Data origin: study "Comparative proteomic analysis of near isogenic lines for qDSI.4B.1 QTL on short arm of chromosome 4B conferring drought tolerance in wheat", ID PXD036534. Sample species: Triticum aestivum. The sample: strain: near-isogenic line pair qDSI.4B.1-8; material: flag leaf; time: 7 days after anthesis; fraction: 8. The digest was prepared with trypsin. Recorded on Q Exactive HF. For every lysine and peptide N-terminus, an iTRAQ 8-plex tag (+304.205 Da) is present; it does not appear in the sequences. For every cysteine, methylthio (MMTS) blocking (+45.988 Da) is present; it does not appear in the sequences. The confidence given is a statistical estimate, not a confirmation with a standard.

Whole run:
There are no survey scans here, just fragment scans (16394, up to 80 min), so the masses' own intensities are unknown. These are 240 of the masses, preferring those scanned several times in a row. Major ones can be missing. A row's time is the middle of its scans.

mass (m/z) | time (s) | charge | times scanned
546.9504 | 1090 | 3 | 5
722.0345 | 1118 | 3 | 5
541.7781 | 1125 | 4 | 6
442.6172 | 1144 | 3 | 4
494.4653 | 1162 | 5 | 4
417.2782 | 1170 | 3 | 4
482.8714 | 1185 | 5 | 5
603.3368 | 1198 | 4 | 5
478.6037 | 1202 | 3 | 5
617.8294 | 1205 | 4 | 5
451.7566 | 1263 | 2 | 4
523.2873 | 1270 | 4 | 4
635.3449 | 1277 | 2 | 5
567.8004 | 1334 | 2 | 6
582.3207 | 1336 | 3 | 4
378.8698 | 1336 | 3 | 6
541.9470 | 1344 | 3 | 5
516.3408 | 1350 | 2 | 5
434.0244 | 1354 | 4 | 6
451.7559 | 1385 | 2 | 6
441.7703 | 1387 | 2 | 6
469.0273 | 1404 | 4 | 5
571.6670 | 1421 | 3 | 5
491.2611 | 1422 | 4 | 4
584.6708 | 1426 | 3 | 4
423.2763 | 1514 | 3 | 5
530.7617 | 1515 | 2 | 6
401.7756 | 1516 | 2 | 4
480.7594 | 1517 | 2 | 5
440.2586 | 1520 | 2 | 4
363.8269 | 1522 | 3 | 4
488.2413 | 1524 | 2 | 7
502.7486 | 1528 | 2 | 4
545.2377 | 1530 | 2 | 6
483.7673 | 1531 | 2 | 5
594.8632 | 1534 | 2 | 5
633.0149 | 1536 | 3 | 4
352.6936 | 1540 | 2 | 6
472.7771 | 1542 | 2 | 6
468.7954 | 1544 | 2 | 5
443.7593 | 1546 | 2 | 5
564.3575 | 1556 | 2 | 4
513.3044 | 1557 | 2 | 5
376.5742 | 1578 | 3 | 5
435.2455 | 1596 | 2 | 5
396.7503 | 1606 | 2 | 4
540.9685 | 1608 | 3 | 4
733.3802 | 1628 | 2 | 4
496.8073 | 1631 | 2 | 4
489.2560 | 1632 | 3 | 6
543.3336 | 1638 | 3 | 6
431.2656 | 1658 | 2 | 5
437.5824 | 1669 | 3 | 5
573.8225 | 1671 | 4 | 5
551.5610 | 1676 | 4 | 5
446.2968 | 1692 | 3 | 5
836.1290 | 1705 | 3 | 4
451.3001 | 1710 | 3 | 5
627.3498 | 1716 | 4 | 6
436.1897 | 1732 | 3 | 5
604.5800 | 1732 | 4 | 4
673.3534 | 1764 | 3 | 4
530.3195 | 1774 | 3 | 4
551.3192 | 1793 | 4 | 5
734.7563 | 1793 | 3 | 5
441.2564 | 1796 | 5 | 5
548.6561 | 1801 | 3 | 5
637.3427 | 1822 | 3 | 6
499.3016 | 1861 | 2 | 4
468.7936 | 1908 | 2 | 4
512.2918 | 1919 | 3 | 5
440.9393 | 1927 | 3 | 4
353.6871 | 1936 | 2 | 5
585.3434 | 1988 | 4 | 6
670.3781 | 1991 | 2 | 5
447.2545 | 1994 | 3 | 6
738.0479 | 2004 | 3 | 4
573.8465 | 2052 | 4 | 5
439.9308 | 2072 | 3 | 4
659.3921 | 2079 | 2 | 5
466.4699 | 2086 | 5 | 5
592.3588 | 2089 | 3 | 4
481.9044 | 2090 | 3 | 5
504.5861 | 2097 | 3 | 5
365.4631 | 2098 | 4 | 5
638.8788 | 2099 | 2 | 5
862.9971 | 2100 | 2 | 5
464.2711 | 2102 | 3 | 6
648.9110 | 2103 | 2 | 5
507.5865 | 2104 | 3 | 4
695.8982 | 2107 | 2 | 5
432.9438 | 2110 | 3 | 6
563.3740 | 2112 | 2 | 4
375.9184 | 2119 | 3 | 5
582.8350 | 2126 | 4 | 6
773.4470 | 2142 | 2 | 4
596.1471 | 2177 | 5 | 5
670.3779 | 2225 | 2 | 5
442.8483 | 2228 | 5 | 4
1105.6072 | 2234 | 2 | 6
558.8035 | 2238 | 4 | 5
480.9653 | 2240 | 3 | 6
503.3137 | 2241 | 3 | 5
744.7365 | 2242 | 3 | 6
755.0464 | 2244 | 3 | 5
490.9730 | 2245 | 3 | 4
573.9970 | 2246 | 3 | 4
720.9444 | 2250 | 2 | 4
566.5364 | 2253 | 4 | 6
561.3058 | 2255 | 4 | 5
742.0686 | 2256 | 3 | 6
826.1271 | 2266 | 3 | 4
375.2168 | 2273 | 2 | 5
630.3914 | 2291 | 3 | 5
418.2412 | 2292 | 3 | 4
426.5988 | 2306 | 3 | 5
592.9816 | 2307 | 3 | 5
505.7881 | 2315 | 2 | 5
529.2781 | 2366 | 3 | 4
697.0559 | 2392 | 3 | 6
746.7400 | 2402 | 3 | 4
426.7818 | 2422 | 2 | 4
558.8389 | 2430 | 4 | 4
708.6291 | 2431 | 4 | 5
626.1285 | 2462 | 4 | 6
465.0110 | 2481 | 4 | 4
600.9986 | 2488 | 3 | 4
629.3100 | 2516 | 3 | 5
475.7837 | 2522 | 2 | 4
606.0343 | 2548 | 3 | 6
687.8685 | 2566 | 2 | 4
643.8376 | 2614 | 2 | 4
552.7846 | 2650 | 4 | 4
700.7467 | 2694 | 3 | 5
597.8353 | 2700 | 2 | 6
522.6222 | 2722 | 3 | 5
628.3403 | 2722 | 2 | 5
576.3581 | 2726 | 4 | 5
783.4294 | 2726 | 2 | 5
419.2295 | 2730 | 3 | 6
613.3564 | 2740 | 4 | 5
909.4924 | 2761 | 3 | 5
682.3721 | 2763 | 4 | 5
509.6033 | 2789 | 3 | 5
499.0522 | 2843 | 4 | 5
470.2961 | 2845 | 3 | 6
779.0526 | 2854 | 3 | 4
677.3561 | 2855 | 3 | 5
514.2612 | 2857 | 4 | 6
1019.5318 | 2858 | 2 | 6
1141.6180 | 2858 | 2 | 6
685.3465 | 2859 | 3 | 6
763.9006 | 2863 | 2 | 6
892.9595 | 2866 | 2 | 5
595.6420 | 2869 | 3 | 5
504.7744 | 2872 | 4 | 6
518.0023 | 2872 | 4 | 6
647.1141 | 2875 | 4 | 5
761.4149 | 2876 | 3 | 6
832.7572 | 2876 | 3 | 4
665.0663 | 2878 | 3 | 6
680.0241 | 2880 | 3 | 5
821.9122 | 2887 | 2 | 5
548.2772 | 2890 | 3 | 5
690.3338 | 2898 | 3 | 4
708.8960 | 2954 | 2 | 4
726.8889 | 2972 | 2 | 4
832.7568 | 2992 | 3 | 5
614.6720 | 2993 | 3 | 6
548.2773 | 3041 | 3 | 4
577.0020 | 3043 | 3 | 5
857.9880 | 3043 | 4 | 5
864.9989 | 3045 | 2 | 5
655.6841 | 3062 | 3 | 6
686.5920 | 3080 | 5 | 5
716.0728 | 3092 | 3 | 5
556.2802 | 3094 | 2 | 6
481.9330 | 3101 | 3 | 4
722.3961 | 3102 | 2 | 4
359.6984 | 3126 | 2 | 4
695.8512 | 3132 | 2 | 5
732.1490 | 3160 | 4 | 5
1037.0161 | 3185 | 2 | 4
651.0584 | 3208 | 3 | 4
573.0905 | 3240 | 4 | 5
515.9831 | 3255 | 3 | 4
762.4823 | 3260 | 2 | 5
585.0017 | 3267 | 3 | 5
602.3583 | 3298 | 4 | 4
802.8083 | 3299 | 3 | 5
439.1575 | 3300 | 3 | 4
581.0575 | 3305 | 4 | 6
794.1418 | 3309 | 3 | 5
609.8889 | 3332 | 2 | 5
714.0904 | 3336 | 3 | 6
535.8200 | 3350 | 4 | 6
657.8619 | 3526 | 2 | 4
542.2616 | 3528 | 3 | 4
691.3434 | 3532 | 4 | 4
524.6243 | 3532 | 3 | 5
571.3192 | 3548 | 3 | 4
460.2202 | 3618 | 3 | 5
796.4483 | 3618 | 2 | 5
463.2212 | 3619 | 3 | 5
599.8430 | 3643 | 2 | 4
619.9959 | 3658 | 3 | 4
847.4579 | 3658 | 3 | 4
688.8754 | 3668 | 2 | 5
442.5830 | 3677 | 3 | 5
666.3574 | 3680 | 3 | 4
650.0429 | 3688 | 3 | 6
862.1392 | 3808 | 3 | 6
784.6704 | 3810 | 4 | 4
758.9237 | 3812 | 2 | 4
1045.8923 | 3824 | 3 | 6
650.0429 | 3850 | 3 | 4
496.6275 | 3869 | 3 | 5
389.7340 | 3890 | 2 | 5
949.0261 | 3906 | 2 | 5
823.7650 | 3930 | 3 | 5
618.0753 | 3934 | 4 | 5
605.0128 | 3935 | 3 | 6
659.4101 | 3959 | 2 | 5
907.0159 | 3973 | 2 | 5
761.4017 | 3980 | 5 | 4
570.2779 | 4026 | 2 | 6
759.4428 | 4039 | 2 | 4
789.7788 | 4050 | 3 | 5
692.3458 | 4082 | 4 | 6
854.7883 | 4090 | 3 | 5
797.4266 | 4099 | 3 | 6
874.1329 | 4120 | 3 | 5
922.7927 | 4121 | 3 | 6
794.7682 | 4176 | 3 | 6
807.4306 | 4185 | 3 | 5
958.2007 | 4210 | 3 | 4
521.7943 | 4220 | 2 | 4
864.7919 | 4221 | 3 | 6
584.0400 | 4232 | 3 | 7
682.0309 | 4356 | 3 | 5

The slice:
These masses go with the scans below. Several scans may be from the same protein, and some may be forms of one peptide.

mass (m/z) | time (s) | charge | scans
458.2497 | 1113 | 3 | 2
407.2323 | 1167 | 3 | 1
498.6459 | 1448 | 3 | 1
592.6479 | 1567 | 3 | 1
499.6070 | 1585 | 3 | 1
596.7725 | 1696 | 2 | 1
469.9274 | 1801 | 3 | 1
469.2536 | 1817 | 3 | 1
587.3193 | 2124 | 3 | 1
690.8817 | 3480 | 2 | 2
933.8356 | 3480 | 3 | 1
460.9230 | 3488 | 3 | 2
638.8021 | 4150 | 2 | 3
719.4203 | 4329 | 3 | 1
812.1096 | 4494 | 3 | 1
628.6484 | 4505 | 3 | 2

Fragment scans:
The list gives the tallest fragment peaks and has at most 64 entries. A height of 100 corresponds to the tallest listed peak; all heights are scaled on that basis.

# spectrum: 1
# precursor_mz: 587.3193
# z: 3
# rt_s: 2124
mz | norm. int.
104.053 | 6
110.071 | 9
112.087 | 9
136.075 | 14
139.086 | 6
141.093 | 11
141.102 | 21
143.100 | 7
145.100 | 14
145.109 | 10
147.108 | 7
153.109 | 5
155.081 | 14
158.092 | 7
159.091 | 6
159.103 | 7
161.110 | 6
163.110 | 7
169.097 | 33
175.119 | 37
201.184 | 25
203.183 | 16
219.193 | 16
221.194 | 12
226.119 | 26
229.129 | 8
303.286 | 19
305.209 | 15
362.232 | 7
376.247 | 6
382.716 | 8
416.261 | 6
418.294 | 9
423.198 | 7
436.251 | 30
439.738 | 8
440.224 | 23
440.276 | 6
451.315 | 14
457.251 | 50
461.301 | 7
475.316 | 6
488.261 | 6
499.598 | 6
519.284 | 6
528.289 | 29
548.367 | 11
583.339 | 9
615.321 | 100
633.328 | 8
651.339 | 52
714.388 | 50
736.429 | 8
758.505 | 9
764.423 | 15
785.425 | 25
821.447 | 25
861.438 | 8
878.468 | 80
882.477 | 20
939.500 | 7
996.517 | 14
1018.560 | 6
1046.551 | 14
Assignment: MTNLGGPAVSAPQGR - secure
Protein: a variant or close relative of C3H1-type domain-containing protein (CFC21_083069, A0A9R1I762)
Explained peaks:
615.321: y6+
878.468: b6+
651.339: b3+
457.251: y4+
714.388: y7+
175.119: y1+
169.097: int. PA
436.251: b1+
528.289: y5+
226.119: int. PQ
785.425: y8+
821.447: b5+
440.224: y4-NH3+
141.102: int. PA-CO
882.477: y9+
764.423: b4+
155.081: int. GP
1046.551: b8+
996.517: y11+
112.087: imm. R-NH3
736.429: a4+
861.438: b6-NH3+
633.328: b3-H2O+
229.129: y4++
158.092: y1-NH3+
939.500: y10+
1018.560: a8+
104.053: imm. M
519.284: b2-H2O+

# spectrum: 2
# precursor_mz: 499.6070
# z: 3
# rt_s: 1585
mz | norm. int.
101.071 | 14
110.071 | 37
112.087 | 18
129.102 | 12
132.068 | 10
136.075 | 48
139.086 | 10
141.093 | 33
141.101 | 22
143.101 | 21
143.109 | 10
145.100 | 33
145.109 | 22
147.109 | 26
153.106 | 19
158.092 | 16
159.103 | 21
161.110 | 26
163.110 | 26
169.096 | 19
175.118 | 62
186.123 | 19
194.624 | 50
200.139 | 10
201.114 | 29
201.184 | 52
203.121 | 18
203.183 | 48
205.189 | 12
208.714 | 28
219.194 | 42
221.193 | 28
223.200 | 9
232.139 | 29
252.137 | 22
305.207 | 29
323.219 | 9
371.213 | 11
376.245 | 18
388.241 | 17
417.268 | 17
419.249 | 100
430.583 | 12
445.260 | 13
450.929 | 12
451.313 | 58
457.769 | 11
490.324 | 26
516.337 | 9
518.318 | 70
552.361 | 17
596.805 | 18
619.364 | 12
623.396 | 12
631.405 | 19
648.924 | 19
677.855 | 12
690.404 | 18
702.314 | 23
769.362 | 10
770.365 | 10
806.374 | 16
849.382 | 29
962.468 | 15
Assignment: NVIFSEDRGR - secure
Protein: Mg-protoporphyrin IX chelatase (LOC123123406, A0A3B6N089)
Explained peaks:
419.249: b1+
518.318: b2+
175.118: y1+
194.624: y3++
849.382: y7-NH3+
232.139: y2+
490.324: a2+
702.314: y6-NH3+
252.137: y4++
631.405: b3+
112.087: imm. R-NH3
388.241: y3+
158.092: y1-NH3+
962.468: y8-NH3+
371.213: y3-NH3+

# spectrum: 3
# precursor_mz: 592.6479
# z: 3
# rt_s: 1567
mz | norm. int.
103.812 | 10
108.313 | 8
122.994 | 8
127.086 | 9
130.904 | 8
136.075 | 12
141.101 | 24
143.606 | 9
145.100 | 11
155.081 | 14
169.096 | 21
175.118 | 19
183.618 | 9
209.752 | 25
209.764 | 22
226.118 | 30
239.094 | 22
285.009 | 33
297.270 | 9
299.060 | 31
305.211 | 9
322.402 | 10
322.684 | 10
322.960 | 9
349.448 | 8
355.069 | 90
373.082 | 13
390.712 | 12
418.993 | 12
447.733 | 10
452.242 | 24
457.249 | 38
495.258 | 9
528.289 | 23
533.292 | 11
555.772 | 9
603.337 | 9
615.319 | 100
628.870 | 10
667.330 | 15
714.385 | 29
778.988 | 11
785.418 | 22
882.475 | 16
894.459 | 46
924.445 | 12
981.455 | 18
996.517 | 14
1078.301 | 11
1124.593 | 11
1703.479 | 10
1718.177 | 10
Against scan 1, this peptide measures about 15.99 Da heavier. Shared peaks include that scan's y1+, y4+, y5+, y6+, y7+, y8+, y9+ and y11+. Shifted by that mass: scan 1's b1+ to 452.242, b3+ to 667.330, b6+ to 894.459.
Assignment: M(ox)TNLGGPAVSAPQGR - secure
Protein: a variant or close relative of C3H1-type domain-containing protein (CFC21_083069, A0A9R1I762)
Explained peaks:
615.319: y6+
894.459: b6+
457.249: y4+
226.118: int. GPA
714.385: y7+
452.242: b1+
528.289: y5+
785.418: y8+
175.118: y1+
882.475: y9+
667.330: b3+
996.517: y11+
305.211: tag ion
603.337: b3-CH4SO+

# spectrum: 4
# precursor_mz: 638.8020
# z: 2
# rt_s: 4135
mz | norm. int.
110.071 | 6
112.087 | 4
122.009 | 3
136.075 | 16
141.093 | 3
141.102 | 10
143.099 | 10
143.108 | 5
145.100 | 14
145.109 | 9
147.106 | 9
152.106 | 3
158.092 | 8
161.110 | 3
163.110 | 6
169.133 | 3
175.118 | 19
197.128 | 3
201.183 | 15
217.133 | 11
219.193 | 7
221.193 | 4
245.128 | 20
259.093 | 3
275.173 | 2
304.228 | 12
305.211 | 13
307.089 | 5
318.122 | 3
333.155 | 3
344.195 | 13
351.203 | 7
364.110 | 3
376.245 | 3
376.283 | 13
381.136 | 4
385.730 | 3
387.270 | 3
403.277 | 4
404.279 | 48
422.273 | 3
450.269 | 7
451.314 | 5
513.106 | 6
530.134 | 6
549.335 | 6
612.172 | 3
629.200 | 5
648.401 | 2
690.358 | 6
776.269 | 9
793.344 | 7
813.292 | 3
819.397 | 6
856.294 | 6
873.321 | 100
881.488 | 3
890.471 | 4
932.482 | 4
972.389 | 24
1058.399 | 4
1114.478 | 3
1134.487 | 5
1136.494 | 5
Assignment: VPFVCGCR - secure
Protein: PdxS/SNZ N-terminal domain-containing protein (CFC21_017038, A0A9R1DZY8)
Explained peaks:
873.321: y7+
404.279: b1+
245.128: int. PF
175.118: y1+
376.283: a1+
344.195: int. PFV
305.211: tag ion
217.133: int. PF-CO
776.269: y6+
158.092: y1-NH3+
513.106: y4-NH3+
856.294: y7-NH3+
530.134: y4+
629.200: y5+
307.089: y2-NH3+
381.136: y3+
112.087: imm. R-NH3
364.110: y3-NH3+
612.172: y5-NH3+
648.401: b3+

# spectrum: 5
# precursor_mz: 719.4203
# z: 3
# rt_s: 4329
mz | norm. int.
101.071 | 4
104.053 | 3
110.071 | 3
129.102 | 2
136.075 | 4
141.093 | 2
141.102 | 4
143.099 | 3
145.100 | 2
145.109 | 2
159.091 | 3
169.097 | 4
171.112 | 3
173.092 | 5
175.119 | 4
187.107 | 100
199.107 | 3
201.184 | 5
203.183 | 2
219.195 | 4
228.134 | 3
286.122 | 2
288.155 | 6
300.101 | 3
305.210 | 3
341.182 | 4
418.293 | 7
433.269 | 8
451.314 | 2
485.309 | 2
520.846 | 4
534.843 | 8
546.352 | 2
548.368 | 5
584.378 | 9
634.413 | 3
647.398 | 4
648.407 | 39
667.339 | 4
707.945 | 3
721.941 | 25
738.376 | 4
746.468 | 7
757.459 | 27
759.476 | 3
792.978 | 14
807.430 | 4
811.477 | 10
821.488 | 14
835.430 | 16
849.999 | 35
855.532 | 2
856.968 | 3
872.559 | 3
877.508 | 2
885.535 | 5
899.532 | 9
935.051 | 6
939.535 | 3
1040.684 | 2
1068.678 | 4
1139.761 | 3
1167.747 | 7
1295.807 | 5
Assignment: QLGRLPVVQFAAGGVATPA - secure
Protein: PdxS/SNZ N-terminal domain-containing protein (CFC21_017038, A0A9R1DZY8)
Explained peaks:
187.107: y2+
648.407: b9++
849.999: b14++
757.459: b11++
721.941: b10++
792.978: b12++
821.488: b13++
584.378: b8++
899.532: b15++
433.269: b1+
534.843: b7++
1167.747: b8+
288.155: y3+
935.051: b16++
1295.807: b9+
173.092: int. AT
341.182: y4-H2O+
1068.678: b7+
169.097: y2-H2O+
101.071: imm. Q
228.134: int. VQ
872.559: b5+
171.112: int. LG
759.476: b4+
199.107: int. TP
305.210: tag ion
485.309: b6++
546.352: b2+
1040.684: a7+
855.532: b5-NH3+

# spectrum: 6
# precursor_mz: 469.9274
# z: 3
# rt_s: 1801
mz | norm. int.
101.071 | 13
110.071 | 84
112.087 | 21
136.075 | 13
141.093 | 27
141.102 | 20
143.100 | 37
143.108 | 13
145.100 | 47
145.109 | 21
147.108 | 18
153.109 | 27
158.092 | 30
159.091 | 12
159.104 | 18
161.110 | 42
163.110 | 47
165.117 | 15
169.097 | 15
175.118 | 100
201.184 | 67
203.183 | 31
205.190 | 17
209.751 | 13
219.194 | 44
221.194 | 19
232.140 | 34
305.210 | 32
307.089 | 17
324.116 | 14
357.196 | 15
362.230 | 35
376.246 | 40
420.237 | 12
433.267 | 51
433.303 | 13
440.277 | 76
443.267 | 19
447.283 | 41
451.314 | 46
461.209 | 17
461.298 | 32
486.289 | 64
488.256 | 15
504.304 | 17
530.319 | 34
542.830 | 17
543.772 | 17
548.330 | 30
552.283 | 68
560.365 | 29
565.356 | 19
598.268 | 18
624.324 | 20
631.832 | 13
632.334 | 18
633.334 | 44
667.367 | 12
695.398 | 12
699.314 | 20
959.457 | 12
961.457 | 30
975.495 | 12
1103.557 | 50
Assignment: AALFTHNDGR as its M+2 isotope - probable
Protein: UEV domain-containing protein (CFC21_101213, A0A9R1M2P1)
Explained peaks:
175.118: y1+
110.071: imm. H
447.283: b2+
376.246: b1+
232.140: y2+
305.210: tag ion
158.092: y1-NH3+
560.365: b3+
112.087: imm. R-NH3
699.314: y6+
598.268: y5+
461.209: y4+
959.457: y8+

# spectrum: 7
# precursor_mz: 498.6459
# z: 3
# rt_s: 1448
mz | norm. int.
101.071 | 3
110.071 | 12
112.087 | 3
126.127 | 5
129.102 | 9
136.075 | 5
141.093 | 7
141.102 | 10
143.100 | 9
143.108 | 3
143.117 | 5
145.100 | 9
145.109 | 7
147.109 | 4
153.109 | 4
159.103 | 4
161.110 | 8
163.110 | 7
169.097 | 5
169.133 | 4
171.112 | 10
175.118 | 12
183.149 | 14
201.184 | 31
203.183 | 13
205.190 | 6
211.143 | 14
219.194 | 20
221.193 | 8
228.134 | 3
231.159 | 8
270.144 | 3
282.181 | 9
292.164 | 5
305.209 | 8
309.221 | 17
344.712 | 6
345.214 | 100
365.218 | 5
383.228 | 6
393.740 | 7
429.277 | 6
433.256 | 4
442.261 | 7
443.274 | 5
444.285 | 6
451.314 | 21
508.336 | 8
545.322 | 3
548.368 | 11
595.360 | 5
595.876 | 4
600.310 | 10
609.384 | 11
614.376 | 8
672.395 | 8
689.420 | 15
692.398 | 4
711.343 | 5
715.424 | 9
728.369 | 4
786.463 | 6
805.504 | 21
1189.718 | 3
Assignment: RLDPVTGK - secure
Protein: adenylate kinase (LOC123136018, A0A3B6PHE7)
Explained peaks:
345.214: b3++
805.504: y5+
451.314: y1+
689.420: b3+
609.384: y3+
508.336: y2+
305.209: tag ion
672.395: b3-NH3+
231.159: b1++
393.740: b4++
443.274: b5++
112.087: imm. R-NH3

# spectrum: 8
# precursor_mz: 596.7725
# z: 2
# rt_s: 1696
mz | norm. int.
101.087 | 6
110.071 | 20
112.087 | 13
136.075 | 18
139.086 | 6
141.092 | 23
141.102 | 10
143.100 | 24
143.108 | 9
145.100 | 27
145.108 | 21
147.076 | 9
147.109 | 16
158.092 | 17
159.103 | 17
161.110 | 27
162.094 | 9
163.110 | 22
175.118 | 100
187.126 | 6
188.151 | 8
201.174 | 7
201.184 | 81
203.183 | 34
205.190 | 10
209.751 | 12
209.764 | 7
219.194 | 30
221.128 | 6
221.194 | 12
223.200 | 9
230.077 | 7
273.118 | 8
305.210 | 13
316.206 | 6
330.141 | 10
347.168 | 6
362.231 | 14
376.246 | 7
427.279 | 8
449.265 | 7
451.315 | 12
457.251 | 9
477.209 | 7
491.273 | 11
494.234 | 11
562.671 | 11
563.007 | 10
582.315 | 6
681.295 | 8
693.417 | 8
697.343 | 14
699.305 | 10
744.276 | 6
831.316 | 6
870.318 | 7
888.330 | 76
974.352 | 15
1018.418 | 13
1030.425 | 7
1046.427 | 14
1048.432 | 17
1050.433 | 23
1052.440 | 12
Assignment: GSCTFGDR - secure
Protein: C3H1-type domain-containing protein (CFC21_083069, A0A9R1I762)
Explained peaks:
175.118: y1+
158.092: y1-NH3+
362.231: b1+
1018.418: b7+
305.210: tag ion
112.087: imm. R-NH3
494.234: y4+
330.141: y3-NH3+
699.305: b4+
681.295: b4-H2O+
273.118: y2-NH3+
449.265: b2+
477.209: y4-NH3+
744.276: y6+
347.168: y3+
831.316: y7+

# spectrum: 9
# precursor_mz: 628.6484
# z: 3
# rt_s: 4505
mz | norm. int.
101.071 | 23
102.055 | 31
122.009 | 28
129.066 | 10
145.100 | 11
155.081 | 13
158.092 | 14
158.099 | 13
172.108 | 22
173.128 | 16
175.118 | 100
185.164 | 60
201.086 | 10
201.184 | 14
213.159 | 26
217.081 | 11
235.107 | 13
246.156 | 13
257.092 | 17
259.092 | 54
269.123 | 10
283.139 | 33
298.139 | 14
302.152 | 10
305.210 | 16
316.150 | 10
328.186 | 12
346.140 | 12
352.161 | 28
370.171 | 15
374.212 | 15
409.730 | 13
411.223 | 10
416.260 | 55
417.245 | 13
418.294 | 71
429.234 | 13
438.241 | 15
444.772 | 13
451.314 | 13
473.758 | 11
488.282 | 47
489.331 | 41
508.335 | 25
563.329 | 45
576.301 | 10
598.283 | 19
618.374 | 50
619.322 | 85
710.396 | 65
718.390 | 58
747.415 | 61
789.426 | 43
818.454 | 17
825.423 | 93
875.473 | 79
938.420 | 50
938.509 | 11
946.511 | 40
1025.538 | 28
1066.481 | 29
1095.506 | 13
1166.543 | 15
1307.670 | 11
Assignment: LAEEAGACAVMALER - favoured; else IAEEAGACAVMALER - outside chance
The I/L forms fit the peaks equally well.
Protein: PdxS/SNZ N-terminal domain-containing protein (CFC21_017038, A0A9R1DZY8)
Explained peaks, assuming the first:
175.118: y1+
619.322: y5+
875.473: b6+
418.294: b1+
747.415: b4+
718.390: y6+
259.092: int. EE
618.374: b3+
938.420: y8+
488.282: y4+
789.426: y7+
489.331: b2+
946.511: b7+
102.055: imm. E
1066.481: y10+
101.071: int. AG-CO
818.454: b5+
305.210: tag ion
1166.543: b9+
158.092: y1-NH3+
1095.506: b8+
417.245: y3+
302.152: int. AVM
201.086: int. AE
129.066: int. AG

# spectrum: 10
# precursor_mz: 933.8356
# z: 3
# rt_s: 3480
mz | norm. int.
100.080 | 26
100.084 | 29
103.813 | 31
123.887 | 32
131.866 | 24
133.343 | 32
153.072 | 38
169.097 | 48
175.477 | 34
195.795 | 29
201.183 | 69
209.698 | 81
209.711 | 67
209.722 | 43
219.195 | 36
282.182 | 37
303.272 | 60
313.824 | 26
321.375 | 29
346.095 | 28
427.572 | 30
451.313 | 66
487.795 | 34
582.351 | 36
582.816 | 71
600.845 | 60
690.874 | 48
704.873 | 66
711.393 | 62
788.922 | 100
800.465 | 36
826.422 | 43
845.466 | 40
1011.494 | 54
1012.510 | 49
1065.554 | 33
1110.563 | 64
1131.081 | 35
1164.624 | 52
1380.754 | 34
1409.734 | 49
Assignment: ESQRPVYPFPAIVGQDEMK - secure
Protein: Mg-protoporphyrin IX chelatase (LOC123149231, A0A3B6RQT6)
Explained peaks:
788.922: b11++
582.816: b7++
451.313: y1+
704.873: b9++
1110.563: y7+
711.393: y3+
1011.494: y6+
1164.624: b7+
826.422: y4+
845.466: b12++
582.351: y2+
1131.081: y17-H2O++

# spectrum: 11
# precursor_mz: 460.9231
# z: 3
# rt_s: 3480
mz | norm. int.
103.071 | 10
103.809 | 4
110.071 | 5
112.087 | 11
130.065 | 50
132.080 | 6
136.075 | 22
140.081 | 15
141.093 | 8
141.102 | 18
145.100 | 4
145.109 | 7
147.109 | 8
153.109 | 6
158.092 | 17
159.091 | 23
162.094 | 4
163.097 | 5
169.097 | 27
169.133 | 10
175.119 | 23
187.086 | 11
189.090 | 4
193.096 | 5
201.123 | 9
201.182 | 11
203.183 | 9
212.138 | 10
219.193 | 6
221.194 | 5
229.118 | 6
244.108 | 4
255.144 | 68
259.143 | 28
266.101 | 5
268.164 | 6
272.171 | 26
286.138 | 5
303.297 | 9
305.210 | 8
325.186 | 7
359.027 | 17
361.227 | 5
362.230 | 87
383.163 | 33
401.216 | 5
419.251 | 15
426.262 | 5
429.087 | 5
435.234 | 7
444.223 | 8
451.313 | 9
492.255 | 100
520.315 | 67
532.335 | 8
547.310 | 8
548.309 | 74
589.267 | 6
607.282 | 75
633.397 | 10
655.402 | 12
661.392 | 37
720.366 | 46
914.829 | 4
Assignment: GWLLDGYPR - secure
Protein: adenylate kinase (LOC123136018, A0A3B6PHE7)
Explained peaks:
492.255: y4+
362.230: b1+
607.282: y5+
548.309: b2+
255.144: y2-NH3+
520.315: a2+
720.366: y6+
661.392: b3+
272.171: y2+
175.119: y1+
159.091: imm. W
136.075: imm. Y
158.092: y1-NH3+
112.087: imm. R-NH3
633.397: a3+
201.123: int. LD-CO
305.210: tag ion
435.234: y3+
229.118: int. LD
589.267: y5-H2O+
286.138: int. LDG

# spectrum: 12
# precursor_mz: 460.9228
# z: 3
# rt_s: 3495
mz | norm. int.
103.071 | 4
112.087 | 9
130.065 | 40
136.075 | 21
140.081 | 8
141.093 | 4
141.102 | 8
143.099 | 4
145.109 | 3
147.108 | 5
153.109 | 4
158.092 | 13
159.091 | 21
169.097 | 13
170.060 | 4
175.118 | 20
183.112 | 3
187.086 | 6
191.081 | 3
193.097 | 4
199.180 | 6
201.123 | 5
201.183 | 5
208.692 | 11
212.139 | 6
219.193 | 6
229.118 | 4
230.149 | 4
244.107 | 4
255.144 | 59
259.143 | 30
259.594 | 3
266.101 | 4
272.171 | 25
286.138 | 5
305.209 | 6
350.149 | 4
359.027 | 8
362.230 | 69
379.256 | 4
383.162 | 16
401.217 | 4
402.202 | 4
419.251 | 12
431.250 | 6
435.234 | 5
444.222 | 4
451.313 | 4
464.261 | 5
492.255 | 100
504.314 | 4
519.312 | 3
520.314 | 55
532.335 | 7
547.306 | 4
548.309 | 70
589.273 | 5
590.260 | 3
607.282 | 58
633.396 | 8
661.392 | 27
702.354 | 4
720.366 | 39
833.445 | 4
The same precursor as scan 11 and at about the same time. The peaks in common include scan 11's b2+, b3+, y1+, y2+, y3+, y4+, y5+ and y6+.
Assignment: GWLLDGYPR - secure
Protein: adenylate kinase (LOC123136018, A0A3B6PHE7)
Explained peaks:
492.255: y4+
548.309: b2+
362.230: b1+
255.144: y2-NH3+
607.282: y5+
520.314: a2+
720.366: y6+
661.392: b3+
272.171: y2+
159.091: imm. W
136.075: imm. Y
175.118: y1+
158.092: y1-NH3+
112.087: imm. R-NH3
633.396: a3+
305.209: tag ion
201.123: int. LD-CO
589.273: y5-H2O+
286.138: int. LDG
435.234: y3+
229.118: int. LD
833.445: y7+
702.354: y6-H2O+
590.260: y5-NH3+

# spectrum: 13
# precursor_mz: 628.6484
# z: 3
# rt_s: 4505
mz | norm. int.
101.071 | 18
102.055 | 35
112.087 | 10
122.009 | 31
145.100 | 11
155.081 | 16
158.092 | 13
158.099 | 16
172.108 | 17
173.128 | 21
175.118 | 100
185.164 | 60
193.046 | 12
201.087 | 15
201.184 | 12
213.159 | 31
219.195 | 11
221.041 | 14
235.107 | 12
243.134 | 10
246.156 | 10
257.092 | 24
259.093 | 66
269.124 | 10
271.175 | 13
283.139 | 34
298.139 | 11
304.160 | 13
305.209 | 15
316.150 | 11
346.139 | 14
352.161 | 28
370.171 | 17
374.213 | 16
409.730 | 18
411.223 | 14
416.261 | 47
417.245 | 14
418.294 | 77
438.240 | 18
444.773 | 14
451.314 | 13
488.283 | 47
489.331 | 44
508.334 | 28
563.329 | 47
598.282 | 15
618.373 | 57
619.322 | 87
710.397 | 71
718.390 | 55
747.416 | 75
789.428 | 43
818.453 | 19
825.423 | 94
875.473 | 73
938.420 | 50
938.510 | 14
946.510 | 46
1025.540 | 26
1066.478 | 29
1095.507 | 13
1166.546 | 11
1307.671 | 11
Assignment: LAEEAGACAVMALER - favoured; else IAEEAGACAVMALER - outside chance
The I/L forms fit the peaks equally well.
Protein: PdxS/SNZ N-terminal domain-containing protein (CFC21_017038, A0A9R1DZY8)
Explained peaks, assuming the first:
175.118: y1+
619.322: y5+
418.294: b1+
747.416: b4+
875.473: b6+
259.093: int. EE
618.373: b3+
718.390: y6+
938.420: y8+
488.283: y4+
946.510: b7+
489.331: b2+
789.428: y7+
102.055: imm. E
1066.478: y10+
818.453: b5+
305.209: tag ion
201.087: int. AE
221.041: int. AC
417.245: y3+
158.092: y1-NH3+
1095.507: b8+
304.160: y2+
193.046: int. AC-CO
1166.546: b9+
112.087: imm. R-NH3
243.134: int. LE

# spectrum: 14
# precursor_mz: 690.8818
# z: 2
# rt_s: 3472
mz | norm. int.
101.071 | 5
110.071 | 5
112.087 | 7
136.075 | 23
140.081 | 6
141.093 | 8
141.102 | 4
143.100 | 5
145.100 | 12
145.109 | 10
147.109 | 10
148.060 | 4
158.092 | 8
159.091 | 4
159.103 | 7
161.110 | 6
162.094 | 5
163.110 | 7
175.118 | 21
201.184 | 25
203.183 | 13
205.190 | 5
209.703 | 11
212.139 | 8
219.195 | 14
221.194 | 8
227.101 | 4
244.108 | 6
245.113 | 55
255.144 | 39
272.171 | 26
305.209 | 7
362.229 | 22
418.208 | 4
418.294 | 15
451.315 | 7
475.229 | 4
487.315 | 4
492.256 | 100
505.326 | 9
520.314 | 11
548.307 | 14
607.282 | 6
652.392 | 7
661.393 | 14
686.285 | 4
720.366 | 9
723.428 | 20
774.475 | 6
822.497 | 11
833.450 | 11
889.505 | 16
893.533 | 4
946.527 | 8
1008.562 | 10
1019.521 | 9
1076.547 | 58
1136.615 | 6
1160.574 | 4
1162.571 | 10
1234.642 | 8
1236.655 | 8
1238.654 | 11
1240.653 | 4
Same neutral mass as scan 11, in a different charge state and at about the same time. Recurring here: that scan's b1+, b2+, b3+, y1+, y2+, y4+, y5+ and y6+.
Assignment: GWLLDGYPR - secure
Protein: adenylate kinase (LOC123136018, A0A3B6PHE7)
Explained peaks:
492.256: y4+
255.144: y2-NH3+
272.171: y2+
136.075: imm. Y
362.229: b1+
175.118: y1+
889.505: b5+
661.393: b3+
548.307: b2+
833.450: y7+
520.314: a2+
720.366: y6+
1019.521: y8+
158.092: y1-NH3+
946.527: b6+
112.087: imm. R-NH3
607.282: y5+
774.475: b4+
159.091: imm. W
418.208: y3-NH3+
475.229: y4-NH3+

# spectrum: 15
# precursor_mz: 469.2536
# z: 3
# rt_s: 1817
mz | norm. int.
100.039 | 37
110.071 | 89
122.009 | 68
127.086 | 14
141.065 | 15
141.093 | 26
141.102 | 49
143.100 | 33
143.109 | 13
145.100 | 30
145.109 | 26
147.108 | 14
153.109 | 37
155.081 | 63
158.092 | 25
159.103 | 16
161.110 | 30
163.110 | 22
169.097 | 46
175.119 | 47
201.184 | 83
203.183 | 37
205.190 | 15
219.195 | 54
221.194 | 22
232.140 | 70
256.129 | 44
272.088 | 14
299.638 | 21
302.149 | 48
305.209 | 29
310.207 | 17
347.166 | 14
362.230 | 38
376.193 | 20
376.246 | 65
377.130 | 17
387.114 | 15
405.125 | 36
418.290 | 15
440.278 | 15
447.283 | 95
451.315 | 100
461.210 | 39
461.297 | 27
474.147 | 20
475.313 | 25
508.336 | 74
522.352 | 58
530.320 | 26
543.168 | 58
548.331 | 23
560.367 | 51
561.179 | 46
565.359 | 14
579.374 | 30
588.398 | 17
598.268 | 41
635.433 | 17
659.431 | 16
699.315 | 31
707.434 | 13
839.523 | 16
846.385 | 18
Assignment: AALFTHNDGR - secure
Protein: UEV domain-containing protein (CFC21_101213, A0A9R1M2P1)
Explained peaks:
447.283: b2+
110.071: imm. H
232.140: y2+
376.246: b1+
560.367: b3+
175.119: y1+
598.268: y5+
461.210: y4+
699.315: y6+
158.092: y1-NH3+
299.638: y5++
846.385: y7+
347.166: y3+
707.434: b4+

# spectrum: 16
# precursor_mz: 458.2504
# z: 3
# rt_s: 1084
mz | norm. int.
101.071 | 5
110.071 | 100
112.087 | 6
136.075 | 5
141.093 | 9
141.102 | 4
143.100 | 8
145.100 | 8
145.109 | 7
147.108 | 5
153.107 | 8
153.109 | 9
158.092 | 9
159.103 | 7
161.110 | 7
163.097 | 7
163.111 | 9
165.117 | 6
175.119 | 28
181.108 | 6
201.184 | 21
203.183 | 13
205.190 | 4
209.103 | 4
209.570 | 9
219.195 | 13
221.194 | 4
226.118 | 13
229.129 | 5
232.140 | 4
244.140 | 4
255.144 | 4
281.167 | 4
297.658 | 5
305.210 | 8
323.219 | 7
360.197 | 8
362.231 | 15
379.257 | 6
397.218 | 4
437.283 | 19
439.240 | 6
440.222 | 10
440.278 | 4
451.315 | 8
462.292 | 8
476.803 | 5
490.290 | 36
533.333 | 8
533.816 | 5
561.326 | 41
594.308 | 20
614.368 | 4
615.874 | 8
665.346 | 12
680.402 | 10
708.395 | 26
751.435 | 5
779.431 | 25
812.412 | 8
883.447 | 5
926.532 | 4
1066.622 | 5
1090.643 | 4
Assignment: GQAFAHPQGR - secure
Protein: C3H1-type domain-containing protein (CFC21_083069, A0A9R1I762)
Explained peaks:
110.071: imm. H
561.326: b3+
490.290: b2+
175.119: y1+
708.395: b4+
779.431: b5+
594.308: y5+
362.231: b1+
226.118: int. PQ
665.346: y6+
680.402: a4+
440.222: y4-NH3+
158.092: y1-NH3+
360.197: y3+
533.333: a3+
462.292: a2+
305.210: tag ion
812.412: y7+
112.087: imm. R-NH3
439.240: y4-H2O+
181.108: int. AH-CO
751.435: a5+
101.071: imm. Q
883.447: y8+
229.129: y4++
297.658: y5++
209.103: int. AH
232.140: y2+

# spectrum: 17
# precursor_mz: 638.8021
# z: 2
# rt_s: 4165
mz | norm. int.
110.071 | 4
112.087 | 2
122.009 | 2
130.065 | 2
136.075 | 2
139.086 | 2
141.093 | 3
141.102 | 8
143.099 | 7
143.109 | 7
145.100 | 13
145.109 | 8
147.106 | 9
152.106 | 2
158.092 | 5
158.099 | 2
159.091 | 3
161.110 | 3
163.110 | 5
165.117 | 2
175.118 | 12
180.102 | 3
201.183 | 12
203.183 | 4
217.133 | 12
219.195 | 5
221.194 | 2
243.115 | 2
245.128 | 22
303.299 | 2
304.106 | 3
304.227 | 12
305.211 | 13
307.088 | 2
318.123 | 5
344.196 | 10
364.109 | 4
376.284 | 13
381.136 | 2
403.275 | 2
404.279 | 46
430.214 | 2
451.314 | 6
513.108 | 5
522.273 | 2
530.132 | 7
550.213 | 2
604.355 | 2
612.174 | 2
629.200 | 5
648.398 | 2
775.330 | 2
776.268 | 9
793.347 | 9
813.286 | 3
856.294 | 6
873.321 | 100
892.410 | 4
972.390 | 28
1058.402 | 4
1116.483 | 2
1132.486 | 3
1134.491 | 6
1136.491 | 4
The same precursor as scan 4. Recurring here: that scan's b1+, b3+, y1+, y3+, y4+, y5+, y6+ and y7+.
Assignment: VPFVCGCR - secure
Protein: PdxS/SNZ N-terminal domain-containing protein (CFC21_017038, A0A9R1DZY8)
Explained peaks:
873.321: y7+
404.279: b1+
245.128: int. PF
305.211: tag ion
376.284: a1+
217.133: int. PF-CO
175.118: y1+
344.196: int. PFV
776.268: y6+
530.132: y4+
856.294: y7-NH3+
629.200: y5+
513.108: y4-NH3+
158.092: y1-NH3+
364.109: y3-NH3+
612.174: y5-NH3+
381.136: y3+
307.088: y2-NH3+
112.087: imm. R-NH3
648.398: b3+
550.213: int. PFVCG

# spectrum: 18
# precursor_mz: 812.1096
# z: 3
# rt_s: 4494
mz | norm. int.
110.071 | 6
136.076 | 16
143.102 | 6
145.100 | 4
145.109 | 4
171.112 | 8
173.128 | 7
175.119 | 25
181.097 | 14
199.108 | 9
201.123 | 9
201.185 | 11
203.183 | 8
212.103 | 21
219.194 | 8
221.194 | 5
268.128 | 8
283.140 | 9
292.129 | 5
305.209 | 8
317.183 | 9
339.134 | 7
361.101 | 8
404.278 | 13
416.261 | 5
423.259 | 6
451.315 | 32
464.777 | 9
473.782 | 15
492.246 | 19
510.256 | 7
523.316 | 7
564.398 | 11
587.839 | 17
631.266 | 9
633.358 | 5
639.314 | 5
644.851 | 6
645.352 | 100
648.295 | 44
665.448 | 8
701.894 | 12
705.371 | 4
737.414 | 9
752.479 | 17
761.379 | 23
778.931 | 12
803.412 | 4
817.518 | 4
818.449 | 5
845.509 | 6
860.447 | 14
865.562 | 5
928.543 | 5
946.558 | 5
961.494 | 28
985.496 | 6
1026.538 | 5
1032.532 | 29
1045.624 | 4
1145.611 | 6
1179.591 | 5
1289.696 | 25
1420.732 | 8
Assignment: GRDIVTVEDIATVIPNCLR - secure
Protein: Mg-protoporphyrin IX chelatase (LOC123149231, A0A3B6RQT6)
Explained peaks:
645.352: b9++
648.295: y5+
1032.532: y9+
961.494: y8+
175.119: y1+
1289.696: b9+
761.379: y6+
212.103: int. PN
587.839: b8++
473.782: b6++
860.447: y7+
701.894: b10++
778.931: b12-H2O++
737.414: b11++
317.183: b3++
201.123: int. VT
464.777: b6-H2O++
631.266: y5-NH3+
305.209: tag ion
361.101: int. PNC
173.128: int. VT-CO
523.316: b7++
423.259: b5++
1145.611: y10+
845.509: b5+
946.558: b6+
928.543: b6-H2O+
633.358: b3+
817.518: a5+
1045.624: b7+

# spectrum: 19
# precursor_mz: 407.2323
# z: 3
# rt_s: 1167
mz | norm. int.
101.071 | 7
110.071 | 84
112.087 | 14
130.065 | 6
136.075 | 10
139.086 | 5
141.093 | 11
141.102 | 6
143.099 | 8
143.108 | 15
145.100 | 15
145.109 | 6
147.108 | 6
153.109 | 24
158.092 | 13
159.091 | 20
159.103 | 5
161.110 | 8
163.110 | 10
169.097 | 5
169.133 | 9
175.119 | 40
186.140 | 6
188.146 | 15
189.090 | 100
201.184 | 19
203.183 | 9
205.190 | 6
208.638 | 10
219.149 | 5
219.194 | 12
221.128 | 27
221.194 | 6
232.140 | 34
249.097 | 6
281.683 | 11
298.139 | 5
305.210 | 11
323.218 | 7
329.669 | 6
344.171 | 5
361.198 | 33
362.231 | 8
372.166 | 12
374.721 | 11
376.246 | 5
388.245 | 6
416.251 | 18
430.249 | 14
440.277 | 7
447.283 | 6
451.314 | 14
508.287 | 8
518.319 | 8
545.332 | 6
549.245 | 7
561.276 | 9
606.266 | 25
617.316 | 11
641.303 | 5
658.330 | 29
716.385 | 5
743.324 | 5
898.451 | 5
Assignment: TRPAEWR - probable
Protein: Aldehyde dehydrogenase (LOC123091307, A0A3B6ILP3)
Explained peaks:
175.119: y1+
361.198: y2+
658.330: y5+
159.091: imm. W
112.087: imm. R-NH3
430.249: b5++
158.092: y1-NH3+
281.683: b2++
305.210: tag ion
561.276: y4+
545.332: b2-NH3+
329.669: y5++
344.171: y2-NH3+
298.139: int. PAE
641.303: y5-NH3+

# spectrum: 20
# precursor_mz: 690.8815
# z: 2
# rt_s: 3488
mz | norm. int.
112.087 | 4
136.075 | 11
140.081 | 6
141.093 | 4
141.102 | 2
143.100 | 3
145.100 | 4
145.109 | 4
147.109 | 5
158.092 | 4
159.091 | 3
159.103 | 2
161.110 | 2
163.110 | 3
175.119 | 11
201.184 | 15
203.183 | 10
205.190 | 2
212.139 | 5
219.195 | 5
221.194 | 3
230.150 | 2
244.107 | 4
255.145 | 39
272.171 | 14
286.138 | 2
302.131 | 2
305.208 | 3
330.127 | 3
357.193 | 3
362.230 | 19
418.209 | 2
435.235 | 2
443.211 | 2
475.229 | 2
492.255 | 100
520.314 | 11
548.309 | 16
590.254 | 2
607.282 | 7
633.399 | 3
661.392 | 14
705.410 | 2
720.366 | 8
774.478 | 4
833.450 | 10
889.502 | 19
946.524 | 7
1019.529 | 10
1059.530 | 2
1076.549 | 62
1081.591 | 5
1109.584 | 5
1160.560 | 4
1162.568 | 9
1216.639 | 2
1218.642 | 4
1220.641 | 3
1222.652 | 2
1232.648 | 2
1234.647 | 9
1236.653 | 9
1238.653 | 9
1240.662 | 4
The same precursor as scan 14 and at about the same time. The peaks in common include scan 14's b6+, y1+, y2+, y4+, y5+, y6+, y7+ and y8+.
Assignment: GWLLDGYPR - secure
Protein: adenylate kinase (LOC123136018, A0A3B6PHE7)
Explained peaks:
492.255: y4+
255.145: y2-NH3+
889.502: b5+
362.230: b1+
548.309: b2+
272.171: y2+
661.392: b3+
520.314: a2+
136.075: imm. Y
175.119: y1+
833.450: y7+
1019.529: y8+
720.366: y6+
946.524: b6+
607.282: y5+
1109.584: b7+
1081.591: a7+
158.092: y1-NH3+
112.087: imm. R-NH3
774.478: b4+
633.399: a3+
159.091: imm. W
435.235: y3+
590.254: y5-NH3+
475.229: y4-NH3+
286.138: int. LDG
418.209: y3-NH3+

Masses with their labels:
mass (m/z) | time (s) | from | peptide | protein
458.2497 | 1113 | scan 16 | GQAFAHPQGR | C3H1-type domain-containing protein (A0A9R1I762)
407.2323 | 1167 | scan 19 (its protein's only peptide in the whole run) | TRPAEWR | Aldehyde dehydrogenase (A0A3B6ILP3) (rests on one peptide)
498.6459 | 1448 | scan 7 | RLDPVTGK | adenylate kinase (A0A3B6PHE7)
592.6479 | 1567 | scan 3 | M(ox)TNLGGPAVSAPQGR | a variant or close relative of C3H1-type domain-containing protein (A0A9R1I762)
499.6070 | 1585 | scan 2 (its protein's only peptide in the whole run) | NVIFSEDRGR | Mg-protoporphyrin IX chelatase (A0A3B6N089) (rests on one peptide)
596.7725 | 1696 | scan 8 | GSCTFGDR | C3H1-type domain-containing protein (A0A9R1I762)
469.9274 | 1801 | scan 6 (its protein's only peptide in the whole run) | AALFTHNDGR as its M+2 isotope | UEV domain-containing protein (A0A9R1M2P1) (rests on one peptide)
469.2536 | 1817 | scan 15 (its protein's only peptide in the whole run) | AALFTHNDGR | UEV domain-containing protein (A0A9R1M2P1) (rests on one peptide)
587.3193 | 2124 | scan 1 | MTNLGGPAVSAPQGR | a variant or close relative of C3H1-type domain-containing protein (A0A9R1I762)
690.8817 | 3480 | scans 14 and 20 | GWLLDGYPR | adenylate kinase (A0A3B6PHE7)
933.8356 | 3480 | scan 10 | ESQRPVYPFPAIVGQDEMK | Mg-protoporphyrin IX chelatase (A0A3B6RQT6)
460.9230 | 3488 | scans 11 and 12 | GWLLDGYPR | adenylate kinase (A0A3B6PHE7)
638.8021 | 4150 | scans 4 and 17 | VPFVCGCR | PdxS/SNZ N-terminal domain-containing protein (A0A9R1DZY8)
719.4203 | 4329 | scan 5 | QLGRLPVVQFAAGGVATPA | PdxS/SNZ N-terminal domain-containing protein (A0A9R1DZY8)
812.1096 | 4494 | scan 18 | GRDIVTVEDIATVIPNCLR | Mg-protoporphyrin IX chelatase (A0A3B6RQT6)
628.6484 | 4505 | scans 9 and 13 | LAEEAGACAVMALER (I or L uncertain) | PdxS/SNZ N-terminal domain-containing protein (A0A9R1DZY8)

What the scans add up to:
- Scans 1, 3, 8 and 16: 3 peptides of C3H1-type domain-containing protein (CFC21_083069, A0A9R1I762) or of its close relatives.
- Scans 4, 5, 9, 13 and 17: 3 peptides of PdxS/SNZ N-terminal domain-containing protein (CFC21_017038, A0A9R1DZY8). These scans cover residues 126-140, 216-223 and 294-312 of its 386 residues.
- Scans 7, 11, 12, 14 and 20: 2 peptides of adenylate kinase (LOC123136018, A0A3B6PHE7). These scans cover residues 204-212 and 248-255 of its 637 residues.
- Scans 10 and 18: 2 peptides of Mg-protoporphyrin IX chelatase (LOC123149231, A0A3B6RQT6). These scans cover residues 79-97 and 377-395 of its 421 residues.